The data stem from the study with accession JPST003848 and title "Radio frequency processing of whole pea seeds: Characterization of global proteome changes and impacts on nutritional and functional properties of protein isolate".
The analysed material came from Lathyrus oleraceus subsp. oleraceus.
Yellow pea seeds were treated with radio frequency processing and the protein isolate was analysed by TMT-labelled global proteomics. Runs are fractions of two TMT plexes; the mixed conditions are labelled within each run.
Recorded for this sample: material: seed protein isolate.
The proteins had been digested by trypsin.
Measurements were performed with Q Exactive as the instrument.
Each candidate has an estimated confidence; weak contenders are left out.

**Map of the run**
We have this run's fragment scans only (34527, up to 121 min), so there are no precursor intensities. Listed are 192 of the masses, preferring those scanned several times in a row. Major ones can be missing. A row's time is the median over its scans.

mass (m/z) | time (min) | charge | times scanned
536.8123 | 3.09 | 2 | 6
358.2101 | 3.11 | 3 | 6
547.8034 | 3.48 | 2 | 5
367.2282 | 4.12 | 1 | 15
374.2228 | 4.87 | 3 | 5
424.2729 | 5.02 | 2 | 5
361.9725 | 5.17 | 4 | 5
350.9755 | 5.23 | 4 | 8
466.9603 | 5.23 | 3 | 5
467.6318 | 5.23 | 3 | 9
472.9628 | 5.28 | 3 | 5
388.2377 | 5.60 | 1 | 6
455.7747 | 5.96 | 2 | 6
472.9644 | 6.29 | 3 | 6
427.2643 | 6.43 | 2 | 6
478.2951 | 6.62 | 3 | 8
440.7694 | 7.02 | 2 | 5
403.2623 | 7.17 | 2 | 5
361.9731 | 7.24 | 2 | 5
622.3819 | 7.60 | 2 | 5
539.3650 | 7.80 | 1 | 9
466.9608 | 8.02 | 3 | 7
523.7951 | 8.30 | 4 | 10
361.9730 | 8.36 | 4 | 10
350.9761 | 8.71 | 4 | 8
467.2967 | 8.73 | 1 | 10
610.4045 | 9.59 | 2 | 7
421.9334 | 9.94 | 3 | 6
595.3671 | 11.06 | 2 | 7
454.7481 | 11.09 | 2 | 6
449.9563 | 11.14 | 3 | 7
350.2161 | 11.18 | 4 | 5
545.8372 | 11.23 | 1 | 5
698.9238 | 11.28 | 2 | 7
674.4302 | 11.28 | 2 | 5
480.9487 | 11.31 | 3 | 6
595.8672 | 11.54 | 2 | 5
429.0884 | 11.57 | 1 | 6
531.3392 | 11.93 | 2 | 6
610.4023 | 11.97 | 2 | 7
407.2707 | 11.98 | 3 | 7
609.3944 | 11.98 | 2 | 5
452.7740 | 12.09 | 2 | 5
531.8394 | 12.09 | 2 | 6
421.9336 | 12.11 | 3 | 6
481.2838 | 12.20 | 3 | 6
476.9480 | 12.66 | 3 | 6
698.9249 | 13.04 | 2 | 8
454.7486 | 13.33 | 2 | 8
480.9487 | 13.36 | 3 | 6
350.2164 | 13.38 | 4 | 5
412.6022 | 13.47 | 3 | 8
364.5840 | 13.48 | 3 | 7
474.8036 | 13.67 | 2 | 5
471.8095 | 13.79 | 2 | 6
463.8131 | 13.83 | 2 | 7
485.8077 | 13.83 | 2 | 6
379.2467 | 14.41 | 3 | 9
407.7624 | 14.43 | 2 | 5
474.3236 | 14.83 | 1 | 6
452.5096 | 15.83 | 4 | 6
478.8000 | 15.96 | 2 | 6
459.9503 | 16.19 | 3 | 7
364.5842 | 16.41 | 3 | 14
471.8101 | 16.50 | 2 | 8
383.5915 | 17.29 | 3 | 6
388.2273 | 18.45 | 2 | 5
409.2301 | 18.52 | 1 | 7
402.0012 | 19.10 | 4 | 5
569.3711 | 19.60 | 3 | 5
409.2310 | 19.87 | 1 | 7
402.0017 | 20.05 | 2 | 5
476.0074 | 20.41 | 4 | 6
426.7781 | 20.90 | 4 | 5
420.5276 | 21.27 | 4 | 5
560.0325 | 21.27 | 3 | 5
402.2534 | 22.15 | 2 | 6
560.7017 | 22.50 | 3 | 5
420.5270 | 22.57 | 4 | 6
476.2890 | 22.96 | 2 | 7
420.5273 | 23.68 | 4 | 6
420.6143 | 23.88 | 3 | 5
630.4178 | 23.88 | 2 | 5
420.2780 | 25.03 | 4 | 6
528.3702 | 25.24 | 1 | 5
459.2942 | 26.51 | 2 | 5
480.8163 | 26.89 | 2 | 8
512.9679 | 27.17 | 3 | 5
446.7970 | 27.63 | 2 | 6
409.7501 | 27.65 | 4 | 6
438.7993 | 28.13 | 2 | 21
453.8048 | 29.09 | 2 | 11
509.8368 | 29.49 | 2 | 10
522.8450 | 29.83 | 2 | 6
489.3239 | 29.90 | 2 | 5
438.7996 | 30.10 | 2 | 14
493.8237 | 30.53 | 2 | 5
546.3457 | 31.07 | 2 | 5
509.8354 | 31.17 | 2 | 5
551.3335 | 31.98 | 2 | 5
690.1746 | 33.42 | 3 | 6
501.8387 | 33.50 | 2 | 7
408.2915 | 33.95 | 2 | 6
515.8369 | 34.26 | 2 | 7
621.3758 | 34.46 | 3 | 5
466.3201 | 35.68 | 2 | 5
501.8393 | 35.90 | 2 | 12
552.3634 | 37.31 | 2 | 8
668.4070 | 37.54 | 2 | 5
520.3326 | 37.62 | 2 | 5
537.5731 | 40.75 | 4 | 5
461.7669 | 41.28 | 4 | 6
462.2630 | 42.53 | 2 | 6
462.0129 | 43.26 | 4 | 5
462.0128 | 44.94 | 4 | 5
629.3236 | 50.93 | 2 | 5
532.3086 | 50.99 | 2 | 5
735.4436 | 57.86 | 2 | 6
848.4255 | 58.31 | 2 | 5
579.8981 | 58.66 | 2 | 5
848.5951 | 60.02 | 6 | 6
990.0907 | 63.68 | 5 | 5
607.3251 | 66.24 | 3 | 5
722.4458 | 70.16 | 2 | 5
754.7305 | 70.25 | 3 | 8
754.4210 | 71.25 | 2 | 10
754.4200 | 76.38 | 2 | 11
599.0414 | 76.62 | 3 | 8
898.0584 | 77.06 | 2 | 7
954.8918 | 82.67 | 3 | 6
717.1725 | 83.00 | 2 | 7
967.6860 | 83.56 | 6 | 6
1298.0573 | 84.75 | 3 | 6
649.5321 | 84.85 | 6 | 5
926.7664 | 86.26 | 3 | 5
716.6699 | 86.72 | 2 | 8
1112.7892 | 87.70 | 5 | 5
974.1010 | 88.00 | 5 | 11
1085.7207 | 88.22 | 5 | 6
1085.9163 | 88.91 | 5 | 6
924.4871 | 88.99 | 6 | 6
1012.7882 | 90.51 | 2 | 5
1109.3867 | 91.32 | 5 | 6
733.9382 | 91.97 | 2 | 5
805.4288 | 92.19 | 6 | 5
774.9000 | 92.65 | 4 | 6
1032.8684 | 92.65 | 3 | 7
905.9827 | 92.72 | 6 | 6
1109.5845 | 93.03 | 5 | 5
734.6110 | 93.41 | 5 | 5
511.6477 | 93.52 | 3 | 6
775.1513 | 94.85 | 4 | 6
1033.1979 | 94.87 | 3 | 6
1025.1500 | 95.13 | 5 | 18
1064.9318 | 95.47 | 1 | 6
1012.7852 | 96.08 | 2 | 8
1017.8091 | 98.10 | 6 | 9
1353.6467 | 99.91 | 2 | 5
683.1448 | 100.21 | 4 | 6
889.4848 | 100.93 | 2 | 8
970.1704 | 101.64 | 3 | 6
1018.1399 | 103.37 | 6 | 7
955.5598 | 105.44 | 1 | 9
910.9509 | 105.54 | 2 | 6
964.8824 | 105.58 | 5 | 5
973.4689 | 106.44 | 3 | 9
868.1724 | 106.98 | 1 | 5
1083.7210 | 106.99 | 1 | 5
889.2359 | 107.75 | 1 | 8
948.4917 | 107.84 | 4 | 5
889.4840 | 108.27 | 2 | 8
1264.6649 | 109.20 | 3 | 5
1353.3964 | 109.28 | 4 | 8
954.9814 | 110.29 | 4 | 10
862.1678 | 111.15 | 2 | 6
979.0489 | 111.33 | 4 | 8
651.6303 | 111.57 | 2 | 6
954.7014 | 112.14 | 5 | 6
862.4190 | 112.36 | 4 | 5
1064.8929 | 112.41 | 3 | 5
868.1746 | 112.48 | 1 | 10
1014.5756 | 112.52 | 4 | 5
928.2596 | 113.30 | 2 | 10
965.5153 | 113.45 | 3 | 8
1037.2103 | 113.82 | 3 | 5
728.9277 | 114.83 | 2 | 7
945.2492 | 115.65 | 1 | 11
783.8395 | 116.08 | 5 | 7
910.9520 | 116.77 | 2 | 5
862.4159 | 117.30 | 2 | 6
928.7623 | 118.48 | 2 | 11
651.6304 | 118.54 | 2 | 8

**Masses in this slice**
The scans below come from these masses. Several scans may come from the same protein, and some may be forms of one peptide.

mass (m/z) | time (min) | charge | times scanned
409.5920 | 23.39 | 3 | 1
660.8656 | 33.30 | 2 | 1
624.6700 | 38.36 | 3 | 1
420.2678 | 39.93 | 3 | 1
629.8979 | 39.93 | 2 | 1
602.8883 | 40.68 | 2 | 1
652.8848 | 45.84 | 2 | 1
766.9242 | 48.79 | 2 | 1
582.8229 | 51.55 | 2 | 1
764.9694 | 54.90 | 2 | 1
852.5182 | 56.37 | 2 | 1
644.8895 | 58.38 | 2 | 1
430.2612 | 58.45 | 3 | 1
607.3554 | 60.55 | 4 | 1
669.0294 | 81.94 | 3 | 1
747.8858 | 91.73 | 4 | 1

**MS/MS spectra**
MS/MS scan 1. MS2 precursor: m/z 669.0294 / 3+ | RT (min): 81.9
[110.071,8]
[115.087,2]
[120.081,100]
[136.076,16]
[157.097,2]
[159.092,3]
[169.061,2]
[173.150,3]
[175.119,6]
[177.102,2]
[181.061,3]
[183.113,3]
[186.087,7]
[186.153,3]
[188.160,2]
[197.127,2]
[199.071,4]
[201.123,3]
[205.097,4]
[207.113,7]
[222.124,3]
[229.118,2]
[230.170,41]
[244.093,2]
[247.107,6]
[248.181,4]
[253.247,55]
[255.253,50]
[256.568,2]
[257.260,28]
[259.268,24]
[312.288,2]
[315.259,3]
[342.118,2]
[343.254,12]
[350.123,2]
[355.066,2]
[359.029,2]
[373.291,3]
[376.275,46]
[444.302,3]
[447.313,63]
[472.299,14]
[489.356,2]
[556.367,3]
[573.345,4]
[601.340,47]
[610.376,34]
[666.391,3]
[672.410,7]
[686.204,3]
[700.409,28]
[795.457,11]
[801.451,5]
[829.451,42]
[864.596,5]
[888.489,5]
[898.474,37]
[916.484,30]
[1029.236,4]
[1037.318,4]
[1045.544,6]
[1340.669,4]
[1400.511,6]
Ions assigned: 376.28 y1, 447.31 y2, 610.38 y3, 795.46 y5, 343.25 b1, 472.30 b2, 601.34 b3, 700.41 b4, 829.45 b5, 916.48 b6, 898.47 b6-H2O, 1045.54 b7-H2O, 315.26 a1, 444.30 a2, 573.35 a3, 672.41 a4, 801.45 a5, 888.49 a6, 177.10 internal FG-CO, 186.09 internal GQ, 201.12 internal EV-CO, 205.10 internal FG, 229.12 internal EV, 120.08 F immonium, 136.08 Y immonium, 230.17 tag ion
Possible identities: {"[TMT6plex]-LEEVESFFGQYAK[TMT6plex]": 0.99}

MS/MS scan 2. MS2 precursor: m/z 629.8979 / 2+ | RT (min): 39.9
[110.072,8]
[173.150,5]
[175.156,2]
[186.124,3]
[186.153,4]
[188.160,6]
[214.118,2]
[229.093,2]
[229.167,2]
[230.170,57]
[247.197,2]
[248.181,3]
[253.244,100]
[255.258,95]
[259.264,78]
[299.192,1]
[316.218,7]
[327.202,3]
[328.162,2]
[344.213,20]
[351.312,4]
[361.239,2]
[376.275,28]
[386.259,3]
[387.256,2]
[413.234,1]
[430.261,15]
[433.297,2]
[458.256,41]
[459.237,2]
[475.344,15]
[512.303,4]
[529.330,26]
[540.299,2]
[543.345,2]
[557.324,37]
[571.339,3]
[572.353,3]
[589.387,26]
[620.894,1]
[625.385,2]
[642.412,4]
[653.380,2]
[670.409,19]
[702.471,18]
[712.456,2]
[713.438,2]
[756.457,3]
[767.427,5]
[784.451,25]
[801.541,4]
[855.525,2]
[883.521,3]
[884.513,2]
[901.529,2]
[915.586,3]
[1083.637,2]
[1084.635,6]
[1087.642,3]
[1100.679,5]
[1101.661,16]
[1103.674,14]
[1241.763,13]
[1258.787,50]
Ions assigned: 376.28 y1, 475.34 y2, 589.39 y3, 702.47 y4, 801.54 y5, 915.59 y6, 344.21 b1, 458.26 b2, 557.32 b3, 670.41 b4, 784.45 b5, 883.52 b6, 540.30 b3-NH3, 653.38 b4-NH3, 767.43 b5-NH3, 316.22 a1, 430.26 a2, 529.33 a3, 642.41 a4, 756.46 a5, 855.53 a6, 620.89 precursor-H2O++, 1258.79 precursor, 327.20 internal NVI, 230.17 tag ion
Possible identities: {"[TMT6plex]-NNVINVK[TMT6plex]": 0.99}

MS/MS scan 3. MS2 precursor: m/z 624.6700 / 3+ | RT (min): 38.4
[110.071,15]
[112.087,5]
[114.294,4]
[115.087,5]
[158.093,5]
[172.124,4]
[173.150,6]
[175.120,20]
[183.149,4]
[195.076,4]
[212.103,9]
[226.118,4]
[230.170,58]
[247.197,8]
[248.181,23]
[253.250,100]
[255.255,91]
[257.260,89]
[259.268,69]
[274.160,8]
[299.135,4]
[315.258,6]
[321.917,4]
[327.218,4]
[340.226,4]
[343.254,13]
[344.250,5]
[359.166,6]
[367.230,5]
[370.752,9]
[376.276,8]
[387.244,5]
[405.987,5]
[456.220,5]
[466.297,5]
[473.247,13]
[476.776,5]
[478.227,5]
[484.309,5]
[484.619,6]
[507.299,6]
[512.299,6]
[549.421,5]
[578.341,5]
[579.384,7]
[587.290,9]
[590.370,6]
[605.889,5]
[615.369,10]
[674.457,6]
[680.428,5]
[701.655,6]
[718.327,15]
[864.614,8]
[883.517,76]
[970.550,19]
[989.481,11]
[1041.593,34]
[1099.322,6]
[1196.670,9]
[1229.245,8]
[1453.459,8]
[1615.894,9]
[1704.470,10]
Ions assigned: 175.12 y1, 473.25 y4, 587.29 y5, 718.33 y6, 989.48 y9, 883.52 b6, 970.55 b7, 1041.59 b8, 158.09 y1-NH3, 359.17 y3-NH3, 456.22 y4-NH3, 466.30 b2-NH3, 579.38 b3-NH3, 680.43 b4-NH3, 340.23 b4-H2O++, 476.78 b7-H2O++, 512.30 b8-H2O++, 299.14 internal PNS, 112.09 R-NH3 immonium, 230.17 tag ion
Possible identities: {"[TMT6plex]-RPITADSALMNPNSR": 0.99}

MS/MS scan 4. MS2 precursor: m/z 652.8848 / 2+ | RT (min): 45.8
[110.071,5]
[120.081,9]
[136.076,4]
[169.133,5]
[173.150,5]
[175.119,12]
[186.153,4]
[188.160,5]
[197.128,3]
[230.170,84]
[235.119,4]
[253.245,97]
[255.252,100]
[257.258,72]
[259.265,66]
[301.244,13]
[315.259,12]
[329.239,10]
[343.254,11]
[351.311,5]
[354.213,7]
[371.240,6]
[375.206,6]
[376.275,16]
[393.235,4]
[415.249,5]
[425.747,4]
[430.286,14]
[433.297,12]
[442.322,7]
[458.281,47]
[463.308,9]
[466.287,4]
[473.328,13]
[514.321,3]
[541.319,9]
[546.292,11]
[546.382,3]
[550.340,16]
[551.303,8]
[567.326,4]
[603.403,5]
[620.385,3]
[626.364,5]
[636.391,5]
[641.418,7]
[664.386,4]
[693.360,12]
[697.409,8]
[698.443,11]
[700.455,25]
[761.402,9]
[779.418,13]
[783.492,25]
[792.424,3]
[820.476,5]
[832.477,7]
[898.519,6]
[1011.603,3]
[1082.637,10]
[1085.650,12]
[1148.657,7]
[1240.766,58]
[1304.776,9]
Ions assigned: 376.28 y1, 433.30 y2, 546.38 y3, 603.40 y4, 700.46 y5, 343.25 b1, 458.28 b2, 783.49 y6-CH4SO, 898.52 y7-CH4SO, 541.32 b3-CH4SO, 315.26 a1, 430.29 a2, 230.17 tag ion
Possible identities: {"[TMT6plex]-LDM[Oxidation]PGLGK[TMT6plex]": 0.90}

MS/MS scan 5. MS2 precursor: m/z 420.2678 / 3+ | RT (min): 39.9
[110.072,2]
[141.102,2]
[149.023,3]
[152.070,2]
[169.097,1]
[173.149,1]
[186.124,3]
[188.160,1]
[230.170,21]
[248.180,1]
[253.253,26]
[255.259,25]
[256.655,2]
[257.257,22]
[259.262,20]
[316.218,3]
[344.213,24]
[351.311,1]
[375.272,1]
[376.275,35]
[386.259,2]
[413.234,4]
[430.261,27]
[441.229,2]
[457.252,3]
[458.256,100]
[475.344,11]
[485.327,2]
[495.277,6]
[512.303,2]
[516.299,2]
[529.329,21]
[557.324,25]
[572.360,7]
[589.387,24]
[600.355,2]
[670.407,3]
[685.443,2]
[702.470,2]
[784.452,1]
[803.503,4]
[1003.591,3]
The same neutral mass as scan 2, at another charge and at about the same time. Recurring here: that scan's b2, b3, b4, b5, y1, y2, y3 and y4.
Ions assigned: 376.28 y1, 475.34 y2, 589.39 y3, 702.47 y4, 344.21 b1, 458.26 b2, 557.32 b3, 670.41 b4, 784.45 b5, 572.36 y3-NH3, 685.44 y4-NH3, 441.23 b2-NH3, 316.22 a1, 430.26 a2, 529.33 a3, 230.17 tag ion
Possible identities: {"[TMT6plex]-NNVINVK[TMT6plex]": 0.99}

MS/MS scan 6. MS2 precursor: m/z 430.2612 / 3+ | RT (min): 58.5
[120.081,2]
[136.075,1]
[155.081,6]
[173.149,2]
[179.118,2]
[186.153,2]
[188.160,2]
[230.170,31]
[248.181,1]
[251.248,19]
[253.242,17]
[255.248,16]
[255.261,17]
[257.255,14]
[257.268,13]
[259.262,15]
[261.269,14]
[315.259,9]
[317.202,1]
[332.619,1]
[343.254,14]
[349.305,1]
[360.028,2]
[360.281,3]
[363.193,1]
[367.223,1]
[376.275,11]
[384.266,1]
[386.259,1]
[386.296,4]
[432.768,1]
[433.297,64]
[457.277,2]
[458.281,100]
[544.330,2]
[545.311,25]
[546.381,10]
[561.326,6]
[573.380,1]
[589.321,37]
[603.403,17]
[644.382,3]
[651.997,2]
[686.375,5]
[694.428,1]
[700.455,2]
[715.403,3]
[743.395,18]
Against scan 4, this peptide measures about 15.99 Da lighter. Recurring here: scan 4's b1, b2, y1, y2, y3, y4 and y5.
Ions assigned: 376.28 y1, 433.30 y2, 546.38 y3, 603.40 y4, 700.46 y5, 343.25 b1, 458.28 b2, 589.32 b3, 686.38 b4, 743.40 b5, 315.26 a1, 561.33 a3, 715.40 a5, 155.08 internal PG, 230.17 tag ion
Possible identities: {"[TMT6plex]-LDMPGLGK[TMT6plex]": 0.99}

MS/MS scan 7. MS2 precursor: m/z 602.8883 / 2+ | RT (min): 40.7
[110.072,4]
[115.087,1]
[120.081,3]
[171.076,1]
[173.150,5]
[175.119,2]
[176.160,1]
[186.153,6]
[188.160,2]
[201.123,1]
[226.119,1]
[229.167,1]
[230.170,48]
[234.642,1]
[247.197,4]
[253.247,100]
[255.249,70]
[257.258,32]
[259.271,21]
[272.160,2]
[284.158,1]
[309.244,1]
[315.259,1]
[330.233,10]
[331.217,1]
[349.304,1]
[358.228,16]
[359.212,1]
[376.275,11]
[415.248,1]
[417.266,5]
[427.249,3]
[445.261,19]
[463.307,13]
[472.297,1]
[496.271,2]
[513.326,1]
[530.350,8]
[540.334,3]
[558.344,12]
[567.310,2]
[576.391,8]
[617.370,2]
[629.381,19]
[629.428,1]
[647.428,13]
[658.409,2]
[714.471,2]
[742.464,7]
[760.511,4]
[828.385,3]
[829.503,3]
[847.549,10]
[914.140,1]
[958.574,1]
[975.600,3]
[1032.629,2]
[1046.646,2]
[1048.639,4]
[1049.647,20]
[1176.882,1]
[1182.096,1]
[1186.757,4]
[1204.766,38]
Ions assigned: 376.28 y1, 463.31 y2, 576.39 y3, 647.43 y4, 760.51 y5, 847.55 y6, 358.23 b1, 445.26 b2, 558.34 b3, 629.38 b4, 742.46 b5, 829.50 b6, 427.25 b2-H2O, 540.33 b3-H2O, 330.23 a1, 417.27 a2, 530.35 a3, 714.47 a5, 1204.77 precursor, 272.16 internal SIA, 230.17 tag ion
Possible identities: {"[TMT6plex]-QSIALSK[TMT6plex]": 0.99}

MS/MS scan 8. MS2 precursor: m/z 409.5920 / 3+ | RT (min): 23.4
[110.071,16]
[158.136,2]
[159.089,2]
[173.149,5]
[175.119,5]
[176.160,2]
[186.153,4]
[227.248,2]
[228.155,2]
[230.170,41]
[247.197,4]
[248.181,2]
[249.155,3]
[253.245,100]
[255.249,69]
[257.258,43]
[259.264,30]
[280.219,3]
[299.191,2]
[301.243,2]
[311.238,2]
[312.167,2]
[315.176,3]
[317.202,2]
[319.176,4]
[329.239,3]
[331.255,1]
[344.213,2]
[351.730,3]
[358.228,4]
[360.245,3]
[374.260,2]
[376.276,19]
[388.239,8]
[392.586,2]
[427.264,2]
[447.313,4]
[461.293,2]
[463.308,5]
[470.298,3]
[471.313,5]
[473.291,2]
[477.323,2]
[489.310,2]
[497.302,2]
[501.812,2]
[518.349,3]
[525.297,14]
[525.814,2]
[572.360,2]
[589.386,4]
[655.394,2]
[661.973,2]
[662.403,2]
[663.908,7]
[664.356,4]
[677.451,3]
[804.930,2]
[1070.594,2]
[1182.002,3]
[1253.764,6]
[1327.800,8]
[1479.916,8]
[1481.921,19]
Ions assigned: 376.28 y1, 447.31 y2, 518.35 y3, 589.39 y4, 317.20 b1, 388.24 b2, 525.30 b3, 572.36 y4-NH3, 360.25 a2, 497.30 a3, 110.07 H immonium, 230.17 tag ion
Possible identities: {"[TMT6plex]-SAHIAAAK[TMT6plex]": 0.90}

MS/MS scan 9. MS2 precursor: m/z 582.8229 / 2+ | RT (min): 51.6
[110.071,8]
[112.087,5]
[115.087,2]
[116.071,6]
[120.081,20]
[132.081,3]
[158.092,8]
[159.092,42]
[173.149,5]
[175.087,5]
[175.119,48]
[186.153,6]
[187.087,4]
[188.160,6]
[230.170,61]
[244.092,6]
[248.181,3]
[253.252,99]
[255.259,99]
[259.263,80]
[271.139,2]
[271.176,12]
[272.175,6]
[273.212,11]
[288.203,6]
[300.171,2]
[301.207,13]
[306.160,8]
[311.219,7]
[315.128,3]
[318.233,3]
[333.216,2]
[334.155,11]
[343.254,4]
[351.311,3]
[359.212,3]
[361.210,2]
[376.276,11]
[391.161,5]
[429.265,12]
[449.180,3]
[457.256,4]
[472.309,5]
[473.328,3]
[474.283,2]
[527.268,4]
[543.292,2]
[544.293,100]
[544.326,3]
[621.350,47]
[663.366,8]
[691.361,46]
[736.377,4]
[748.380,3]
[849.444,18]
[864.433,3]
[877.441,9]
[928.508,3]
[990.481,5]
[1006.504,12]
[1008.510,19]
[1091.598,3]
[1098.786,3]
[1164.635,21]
Ions assigned: 175.12 y1, 288.20 y2, 474.28 y3, 621.35 y4, 736.38 y5, 864.43 y6, 301.21 b1, 429.27 b2, 544.29 b3, 691.36 b4, 877.44 b5, 158.09 y1-NH3, 271.18 y2-NH3, 457.26 y3-NH3, 527.27 b3-NH3, 273.21 a1, 663.37 a4, 849.44 a5, 1164.64 precursor, 244.09 internal QD, 272.18 internal WI-CO, 300.17 internal WI, 306.16 internal FW-CO, 334.16 internal FW, 391.16 internal QDF, 449.18 internal DFW, 112.09 R-NH3 immonium, 120.08 F immonium, 159.09 W immonium, 230.17 tag ion
Possible identities: {"[TMT6plex]-AQDFWIR": 0.99}

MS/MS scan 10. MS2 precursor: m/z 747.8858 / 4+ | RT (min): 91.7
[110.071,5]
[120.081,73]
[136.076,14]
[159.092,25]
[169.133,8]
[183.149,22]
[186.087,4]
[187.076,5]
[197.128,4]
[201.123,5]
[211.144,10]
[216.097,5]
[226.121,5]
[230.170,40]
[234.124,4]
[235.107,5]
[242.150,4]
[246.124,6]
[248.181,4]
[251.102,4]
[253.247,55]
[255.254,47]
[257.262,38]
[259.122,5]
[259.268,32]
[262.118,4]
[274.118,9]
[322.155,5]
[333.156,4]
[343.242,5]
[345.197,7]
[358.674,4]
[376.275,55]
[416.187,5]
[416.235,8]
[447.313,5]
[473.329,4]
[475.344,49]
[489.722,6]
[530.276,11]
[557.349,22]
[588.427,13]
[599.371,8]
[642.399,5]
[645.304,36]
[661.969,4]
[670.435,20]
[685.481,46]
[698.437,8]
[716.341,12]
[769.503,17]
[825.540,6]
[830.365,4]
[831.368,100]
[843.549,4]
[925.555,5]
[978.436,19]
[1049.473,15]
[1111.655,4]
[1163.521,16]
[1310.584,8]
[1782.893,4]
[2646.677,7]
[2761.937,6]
Ions assigned: 376.28 y1, 475.34 y2, 588.43 y3, 685.48 y4, 343.24 y4++, 843.55 y6, 345.20 b1, 416.24 b2, 530.28 b3, 645.30 b4, 716.34 b5, 831.37 b6, 978.44 b7, 1049.47 b8, 1163.52 b9, 1310.58 b10, 769.50 y5-NH3, 825.54 y6-H2O, 183.15 internal PI-CO, 186.09 internal AN, 201.12 internal LS, 211.14 internal PI, 216.10 internal SQ, 234.12 internal NF-CO, 246.12 internal SW-CO, 251.10 internal YS, 262.12 internal NF, 274.12 internal SW, 333.16 internal FAN, 120.08 F immonium, 136.08 Y immonium, 159.09 W immonium, 230.17 tag ion
Possible identities: {"[TMT6plex]-DANDADFANFLSWYSQAGTPIVK[TMT6plex]": 0.99}

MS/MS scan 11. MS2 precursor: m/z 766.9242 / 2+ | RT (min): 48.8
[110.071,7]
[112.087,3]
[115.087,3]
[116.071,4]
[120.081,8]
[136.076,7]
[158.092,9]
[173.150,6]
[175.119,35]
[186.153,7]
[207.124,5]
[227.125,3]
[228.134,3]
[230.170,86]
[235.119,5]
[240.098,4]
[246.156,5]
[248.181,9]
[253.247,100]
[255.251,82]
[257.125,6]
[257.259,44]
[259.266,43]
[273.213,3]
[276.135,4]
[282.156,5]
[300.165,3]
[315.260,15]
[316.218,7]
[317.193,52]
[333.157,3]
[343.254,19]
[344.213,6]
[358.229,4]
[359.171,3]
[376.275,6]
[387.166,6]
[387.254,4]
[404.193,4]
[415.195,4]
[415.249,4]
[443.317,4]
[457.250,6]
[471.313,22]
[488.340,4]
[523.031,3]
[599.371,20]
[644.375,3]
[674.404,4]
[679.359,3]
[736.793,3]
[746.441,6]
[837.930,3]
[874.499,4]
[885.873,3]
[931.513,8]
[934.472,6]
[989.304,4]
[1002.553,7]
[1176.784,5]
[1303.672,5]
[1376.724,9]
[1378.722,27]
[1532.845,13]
Ions assigned: 175.12 y1, 246.16 y2, 317.19 y3, 934.47 y9, 343.25 b1, 471.31 b2, 599.37 b3, 746.44 b4, 874.50 b5, 931.51 b6, 1002.55 b7, 158.09 y1-NH3, 300.17 y3-NH3, 415.20 y4-NH3, 315.26 a1, 443.32 a2, 1532.85 precursor, 228.13 internal GAV, 257.13 internal QGA, 333.16 internal FQG, 404.19 internal QQF, 112.09 R-NH3 immonium, 120.08 F immonium, 230.17 tag ion
Possible identities: {"[TMT6plex]-LQQFQGAVDAAR": 0.99}

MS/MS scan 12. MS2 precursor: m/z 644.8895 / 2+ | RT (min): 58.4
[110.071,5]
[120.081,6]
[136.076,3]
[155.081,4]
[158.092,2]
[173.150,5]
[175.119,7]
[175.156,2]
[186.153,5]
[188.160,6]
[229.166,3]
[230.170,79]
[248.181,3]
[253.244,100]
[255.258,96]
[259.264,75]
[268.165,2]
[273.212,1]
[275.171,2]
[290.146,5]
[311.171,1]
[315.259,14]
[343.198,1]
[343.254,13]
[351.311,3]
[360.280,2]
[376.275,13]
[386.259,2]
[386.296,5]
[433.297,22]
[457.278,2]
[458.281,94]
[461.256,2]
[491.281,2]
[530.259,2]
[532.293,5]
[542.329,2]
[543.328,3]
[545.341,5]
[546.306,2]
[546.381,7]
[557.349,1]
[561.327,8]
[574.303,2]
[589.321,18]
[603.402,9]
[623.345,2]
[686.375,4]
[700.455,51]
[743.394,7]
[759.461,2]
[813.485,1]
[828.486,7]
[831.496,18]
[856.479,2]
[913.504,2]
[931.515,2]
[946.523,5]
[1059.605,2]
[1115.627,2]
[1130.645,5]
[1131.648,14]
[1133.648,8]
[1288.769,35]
The same neutral mass as scan 6, in a different charge state and at about the same time. Shared peaks include scan 6's b3, b4, b5, y1, y2, y3, y4 and y5.
Ions assigned: 376.28 y1, 433.30 y2, 546.38 y3, 603.40 y4, 700.46 y5, 831.50 y6, 946.52 y7, 343.25 b1, 458.28 b2, 589.32 b3, 686.38 b4, 743.39 b5, 856.48 b6, 913.50 b7, 315.26 a1, 561.33 a3, 828.49 a6, 1288.77 precursor, 268.17 internal PGL, 230.17 tag ion
Possible identities: {"[TMT6plex]-LDMPGLGK[TMT6plex]": 0.99}

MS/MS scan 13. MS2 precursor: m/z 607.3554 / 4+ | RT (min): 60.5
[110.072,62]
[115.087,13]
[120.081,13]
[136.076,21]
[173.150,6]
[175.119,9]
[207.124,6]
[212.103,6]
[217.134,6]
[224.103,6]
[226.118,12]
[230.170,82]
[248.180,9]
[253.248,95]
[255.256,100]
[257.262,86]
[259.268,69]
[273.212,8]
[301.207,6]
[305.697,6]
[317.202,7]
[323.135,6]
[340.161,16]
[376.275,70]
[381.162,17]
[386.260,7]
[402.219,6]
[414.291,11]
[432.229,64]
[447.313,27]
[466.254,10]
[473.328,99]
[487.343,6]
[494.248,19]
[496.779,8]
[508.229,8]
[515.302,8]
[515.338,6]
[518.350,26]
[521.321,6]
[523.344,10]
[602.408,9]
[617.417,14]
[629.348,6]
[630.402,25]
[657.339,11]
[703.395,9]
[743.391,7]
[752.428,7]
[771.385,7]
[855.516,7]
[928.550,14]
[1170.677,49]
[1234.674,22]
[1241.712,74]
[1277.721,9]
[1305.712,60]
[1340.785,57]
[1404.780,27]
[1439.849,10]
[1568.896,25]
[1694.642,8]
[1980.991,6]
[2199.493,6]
Ions assigned: 376.28 y1, 473.33 y2, 305.70 y3++, 496.78 b4++, 1234.67 b6, 1305.71 b7, 1404.78 b8, 752.43 b9++, 928.55 b4-CH4SO, 1170.68 b6-CH4SO, 1241.71 b7-CH4SO, 1340.79 b8-CH4SO, 1439.85 b9-CH4SO, 1568.90 b10-CH4SO, 1277.72 a7, 110.07 H immonium, 230.17 tag ion
Possible identities: {"[TMT6plex]-M[Oxidation]K[TMT6plex]EEIEAVVEAIHPK[TMT6plex]": 0.99}

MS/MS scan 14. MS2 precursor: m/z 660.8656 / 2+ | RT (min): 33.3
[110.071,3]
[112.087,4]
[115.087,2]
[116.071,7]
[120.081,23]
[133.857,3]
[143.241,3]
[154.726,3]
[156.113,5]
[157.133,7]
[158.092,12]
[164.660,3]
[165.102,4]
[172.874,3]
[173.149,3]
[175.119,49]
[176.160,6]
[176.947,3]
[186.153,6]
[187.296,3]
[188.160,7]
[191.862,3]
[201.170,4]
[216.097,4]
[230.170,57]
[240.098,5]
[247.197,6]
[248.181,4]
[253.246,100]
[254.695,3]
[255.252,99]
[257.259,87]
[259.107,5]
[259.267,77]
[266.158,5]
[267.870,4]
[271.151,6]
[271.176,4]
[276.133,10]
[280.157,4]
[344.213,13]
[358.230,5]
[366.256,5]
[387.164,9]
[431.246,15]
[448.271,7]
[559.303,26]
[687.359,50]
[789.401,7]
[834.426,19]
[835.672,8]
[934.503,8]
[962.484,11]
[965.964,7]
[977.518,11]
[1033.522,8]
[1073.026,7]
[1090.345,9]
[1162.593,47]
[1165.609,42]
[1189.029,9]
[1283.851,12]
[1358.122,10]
Ions assigned: 175.12 y1, 977.52 y8, 344.21 b1, 431.25 b2, 559.30 b3, 687.36 b4, 834.43 b5, 962.48 b6, 1033.52 b7, 158.09 y1-NH3, 271.18 y2-NH3, 112.09 R-NH3 immonium, 120.08 F immonium, 230.17 tag ion
Possible identities: {"[TMT6plex]-NSQQFQALR": 0.99}

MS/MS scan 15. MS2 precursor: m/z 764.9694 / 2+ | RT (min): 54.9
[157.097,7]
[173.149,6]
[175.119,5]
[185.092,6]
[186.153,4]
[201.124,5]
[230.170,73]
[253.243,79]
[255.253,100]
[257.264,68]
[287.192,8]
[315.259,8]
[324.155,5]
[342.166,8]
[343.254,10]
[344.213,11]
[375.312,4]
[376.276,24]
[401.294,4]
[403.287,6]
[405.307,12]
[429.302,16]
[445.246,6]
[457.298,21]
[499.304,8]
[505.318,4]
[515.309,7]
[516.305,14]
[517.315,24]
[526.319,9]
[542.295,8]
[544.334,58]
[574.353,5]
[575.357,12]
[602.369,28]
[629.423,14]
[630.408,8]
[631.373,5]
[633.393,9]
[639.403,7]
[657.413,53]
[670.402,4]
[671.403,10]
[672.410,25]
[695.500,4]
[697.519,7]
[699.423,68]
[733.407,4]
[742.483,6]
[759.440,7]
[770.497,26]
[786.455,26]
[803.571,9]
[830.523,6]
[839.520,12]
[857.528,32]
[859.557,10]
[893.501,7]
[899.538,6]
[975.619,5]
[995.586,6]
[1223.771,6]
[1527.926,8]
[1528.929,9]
Ions assigned: no ion series assigned
Possible identities: no confident match

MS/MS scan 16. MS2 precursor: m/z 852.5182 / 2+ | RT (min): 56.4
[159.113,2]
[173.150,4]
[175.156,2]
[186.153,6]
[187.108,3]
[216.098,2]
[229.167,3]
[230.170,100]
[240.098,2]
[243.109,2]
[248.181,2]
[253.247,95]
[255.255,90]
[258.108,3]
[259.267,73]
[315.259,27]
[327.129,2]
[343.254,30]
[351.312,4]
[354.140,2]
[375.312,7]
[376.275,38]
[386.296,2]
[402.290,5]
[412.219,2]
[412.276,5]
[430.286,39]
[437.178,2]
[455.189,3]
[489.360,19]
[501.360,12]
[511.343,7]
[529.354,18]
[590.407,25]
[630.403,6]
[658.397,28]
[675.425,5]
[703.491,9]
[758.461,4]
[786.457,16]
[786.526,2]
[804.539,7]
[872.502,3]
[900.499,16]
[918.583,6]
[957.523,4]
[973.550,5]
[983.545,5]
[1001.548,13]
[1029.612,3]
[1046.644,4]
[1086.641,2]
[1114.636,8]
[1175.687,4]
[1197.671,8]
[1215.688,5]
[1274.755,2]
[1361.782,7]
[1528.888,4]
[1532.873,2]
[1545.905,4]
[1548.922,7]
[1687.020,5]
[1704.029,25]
Ions assigned: 376.28 y1, 489.36 y2, 590.41 y3, 703.49 y4, 804.54 y5, 918.58 y6, 1046.64 y7, 1175.69 y8, 1274.76 y9, 1361.78 y10, 343.25 b1, 430.29 b2, 529.35 b3, 658.40 b4, 786.46 b5, 900.50 b6, 1001.55 b7, 1114.64 b8, 1215.69 b9, 786.53 y5-H2O, 1029.61 y7-NH3, 412.28 b2-H2O, 511.34 b3-H2O, 983.55 b7-H2O, 1197.67 b9-H2O, 315.26 a1, 402.29 a2, 501.36 a3, 630.40 a4, 758.46 a5, 872.50 a6, 973.55 a7, 1086.64 a8, 1704.03 precursor, 159.11 internal SV-CO, 187.11 internal SV, 216.10 internal NT, 240.10 internal EQ-H2O, 243.11 internal QN, 258.11 internal EQ, 230.17 tag ion
Possible identities: {"[TMT6plex]-ISVEQNTLTIK[TMT6plex]": 0.99}

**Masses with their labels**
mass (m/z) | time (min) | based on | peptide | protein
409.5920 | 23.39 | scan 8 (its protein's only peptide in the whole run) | [TMT6plex]-SAHIAAAK[TMT6plex] | fructokinase (A0A9D4X3X4) (rests on one peptide)
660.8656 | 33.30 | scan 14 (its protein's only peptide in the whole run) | [TMT6plex]-NSQQFQALR | Ubiquitin receptor RAD23 (A0A9D4WIP7) (rests on one peptide)
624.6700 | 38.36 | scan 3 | [TMT6plex]-RPITADSALMNPNSR | Clathrin heavy chain (A0A9D4Y8V1)
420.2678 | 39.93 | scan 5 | [TMT6plex]-NNVINVK[TMT6plex] | HSP22
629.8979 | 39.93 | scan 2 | [TMT6plex]-NNVINVK[TMT6plex] | HSP22
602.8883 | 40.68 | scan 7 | [TMT6plex]-QSIALSK[TMT6plex] | Clathrin heavy chain (A0A9D4Y8V1)
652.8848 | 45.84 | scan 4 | [TMT6plex]-LDM[Oxidation]PGLGK[TMT6plex] | HSP22
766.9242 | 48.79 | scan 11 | [TMT6plex]-LQQFQGAVDAAR | Clathrin heavy chain (A0A9D4Y8V1)
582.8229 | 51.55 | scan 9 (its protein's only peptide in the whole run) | [TMT6plex]-AQDFWIR | Beta-glucosidase (A0A9D5B4T7) (rests on one peptide)
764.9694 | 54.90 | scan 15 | no label | -
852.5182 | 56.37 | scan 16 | [TMT6plex]-ISVEQNTLTIK[TMT6plex] | HSP22
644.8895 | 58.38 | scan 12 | [TMT6plex]-LDMPGLGK[TMT6plex] | HSP22
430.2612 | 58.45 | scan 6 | [TMT6plex]-LDMPGLGK[TMT6plex] | HSP22
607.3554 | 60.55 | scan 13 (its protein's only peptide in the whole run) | [TMT6plex]-M[Oxidation]K[TMT6plex]EEIEAVVEAIHPK[TMT6plex] | Uncharacterized protein (A0A9D4XJL4) (rests on one peptide)
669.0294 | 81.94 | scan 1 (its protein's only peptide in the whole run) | [TMT6plex]-LEEVESFFGQYAK[TMT6plex] | La protein 1 (A0A9D4W3A2) (rests on one peptide)
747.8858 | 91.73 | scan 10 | [TMT6plex]-DANDADFANFLSWYSQAGTPIVK[TMT6plex] | Puromycin-sensitive aminopeptidase (A0A9D4ZV57)

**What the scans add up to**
- Scans 2, 4, 5, 6, 12 and 16: 3 peptides of Heat shock 22 kDa protein, mitochondrial (HSP22, P46254). These scans cover residues 116-123, 128-138 and 194-200 of its 202 residues.
- Scans 3, 7 and 11: 3 peptides of Clathrin heavy chain (KIW84_021066, A0A9D4Y8V1). These scans cover residues 63-77, 1247-1258 and 1536-1542 of its 1703 residues.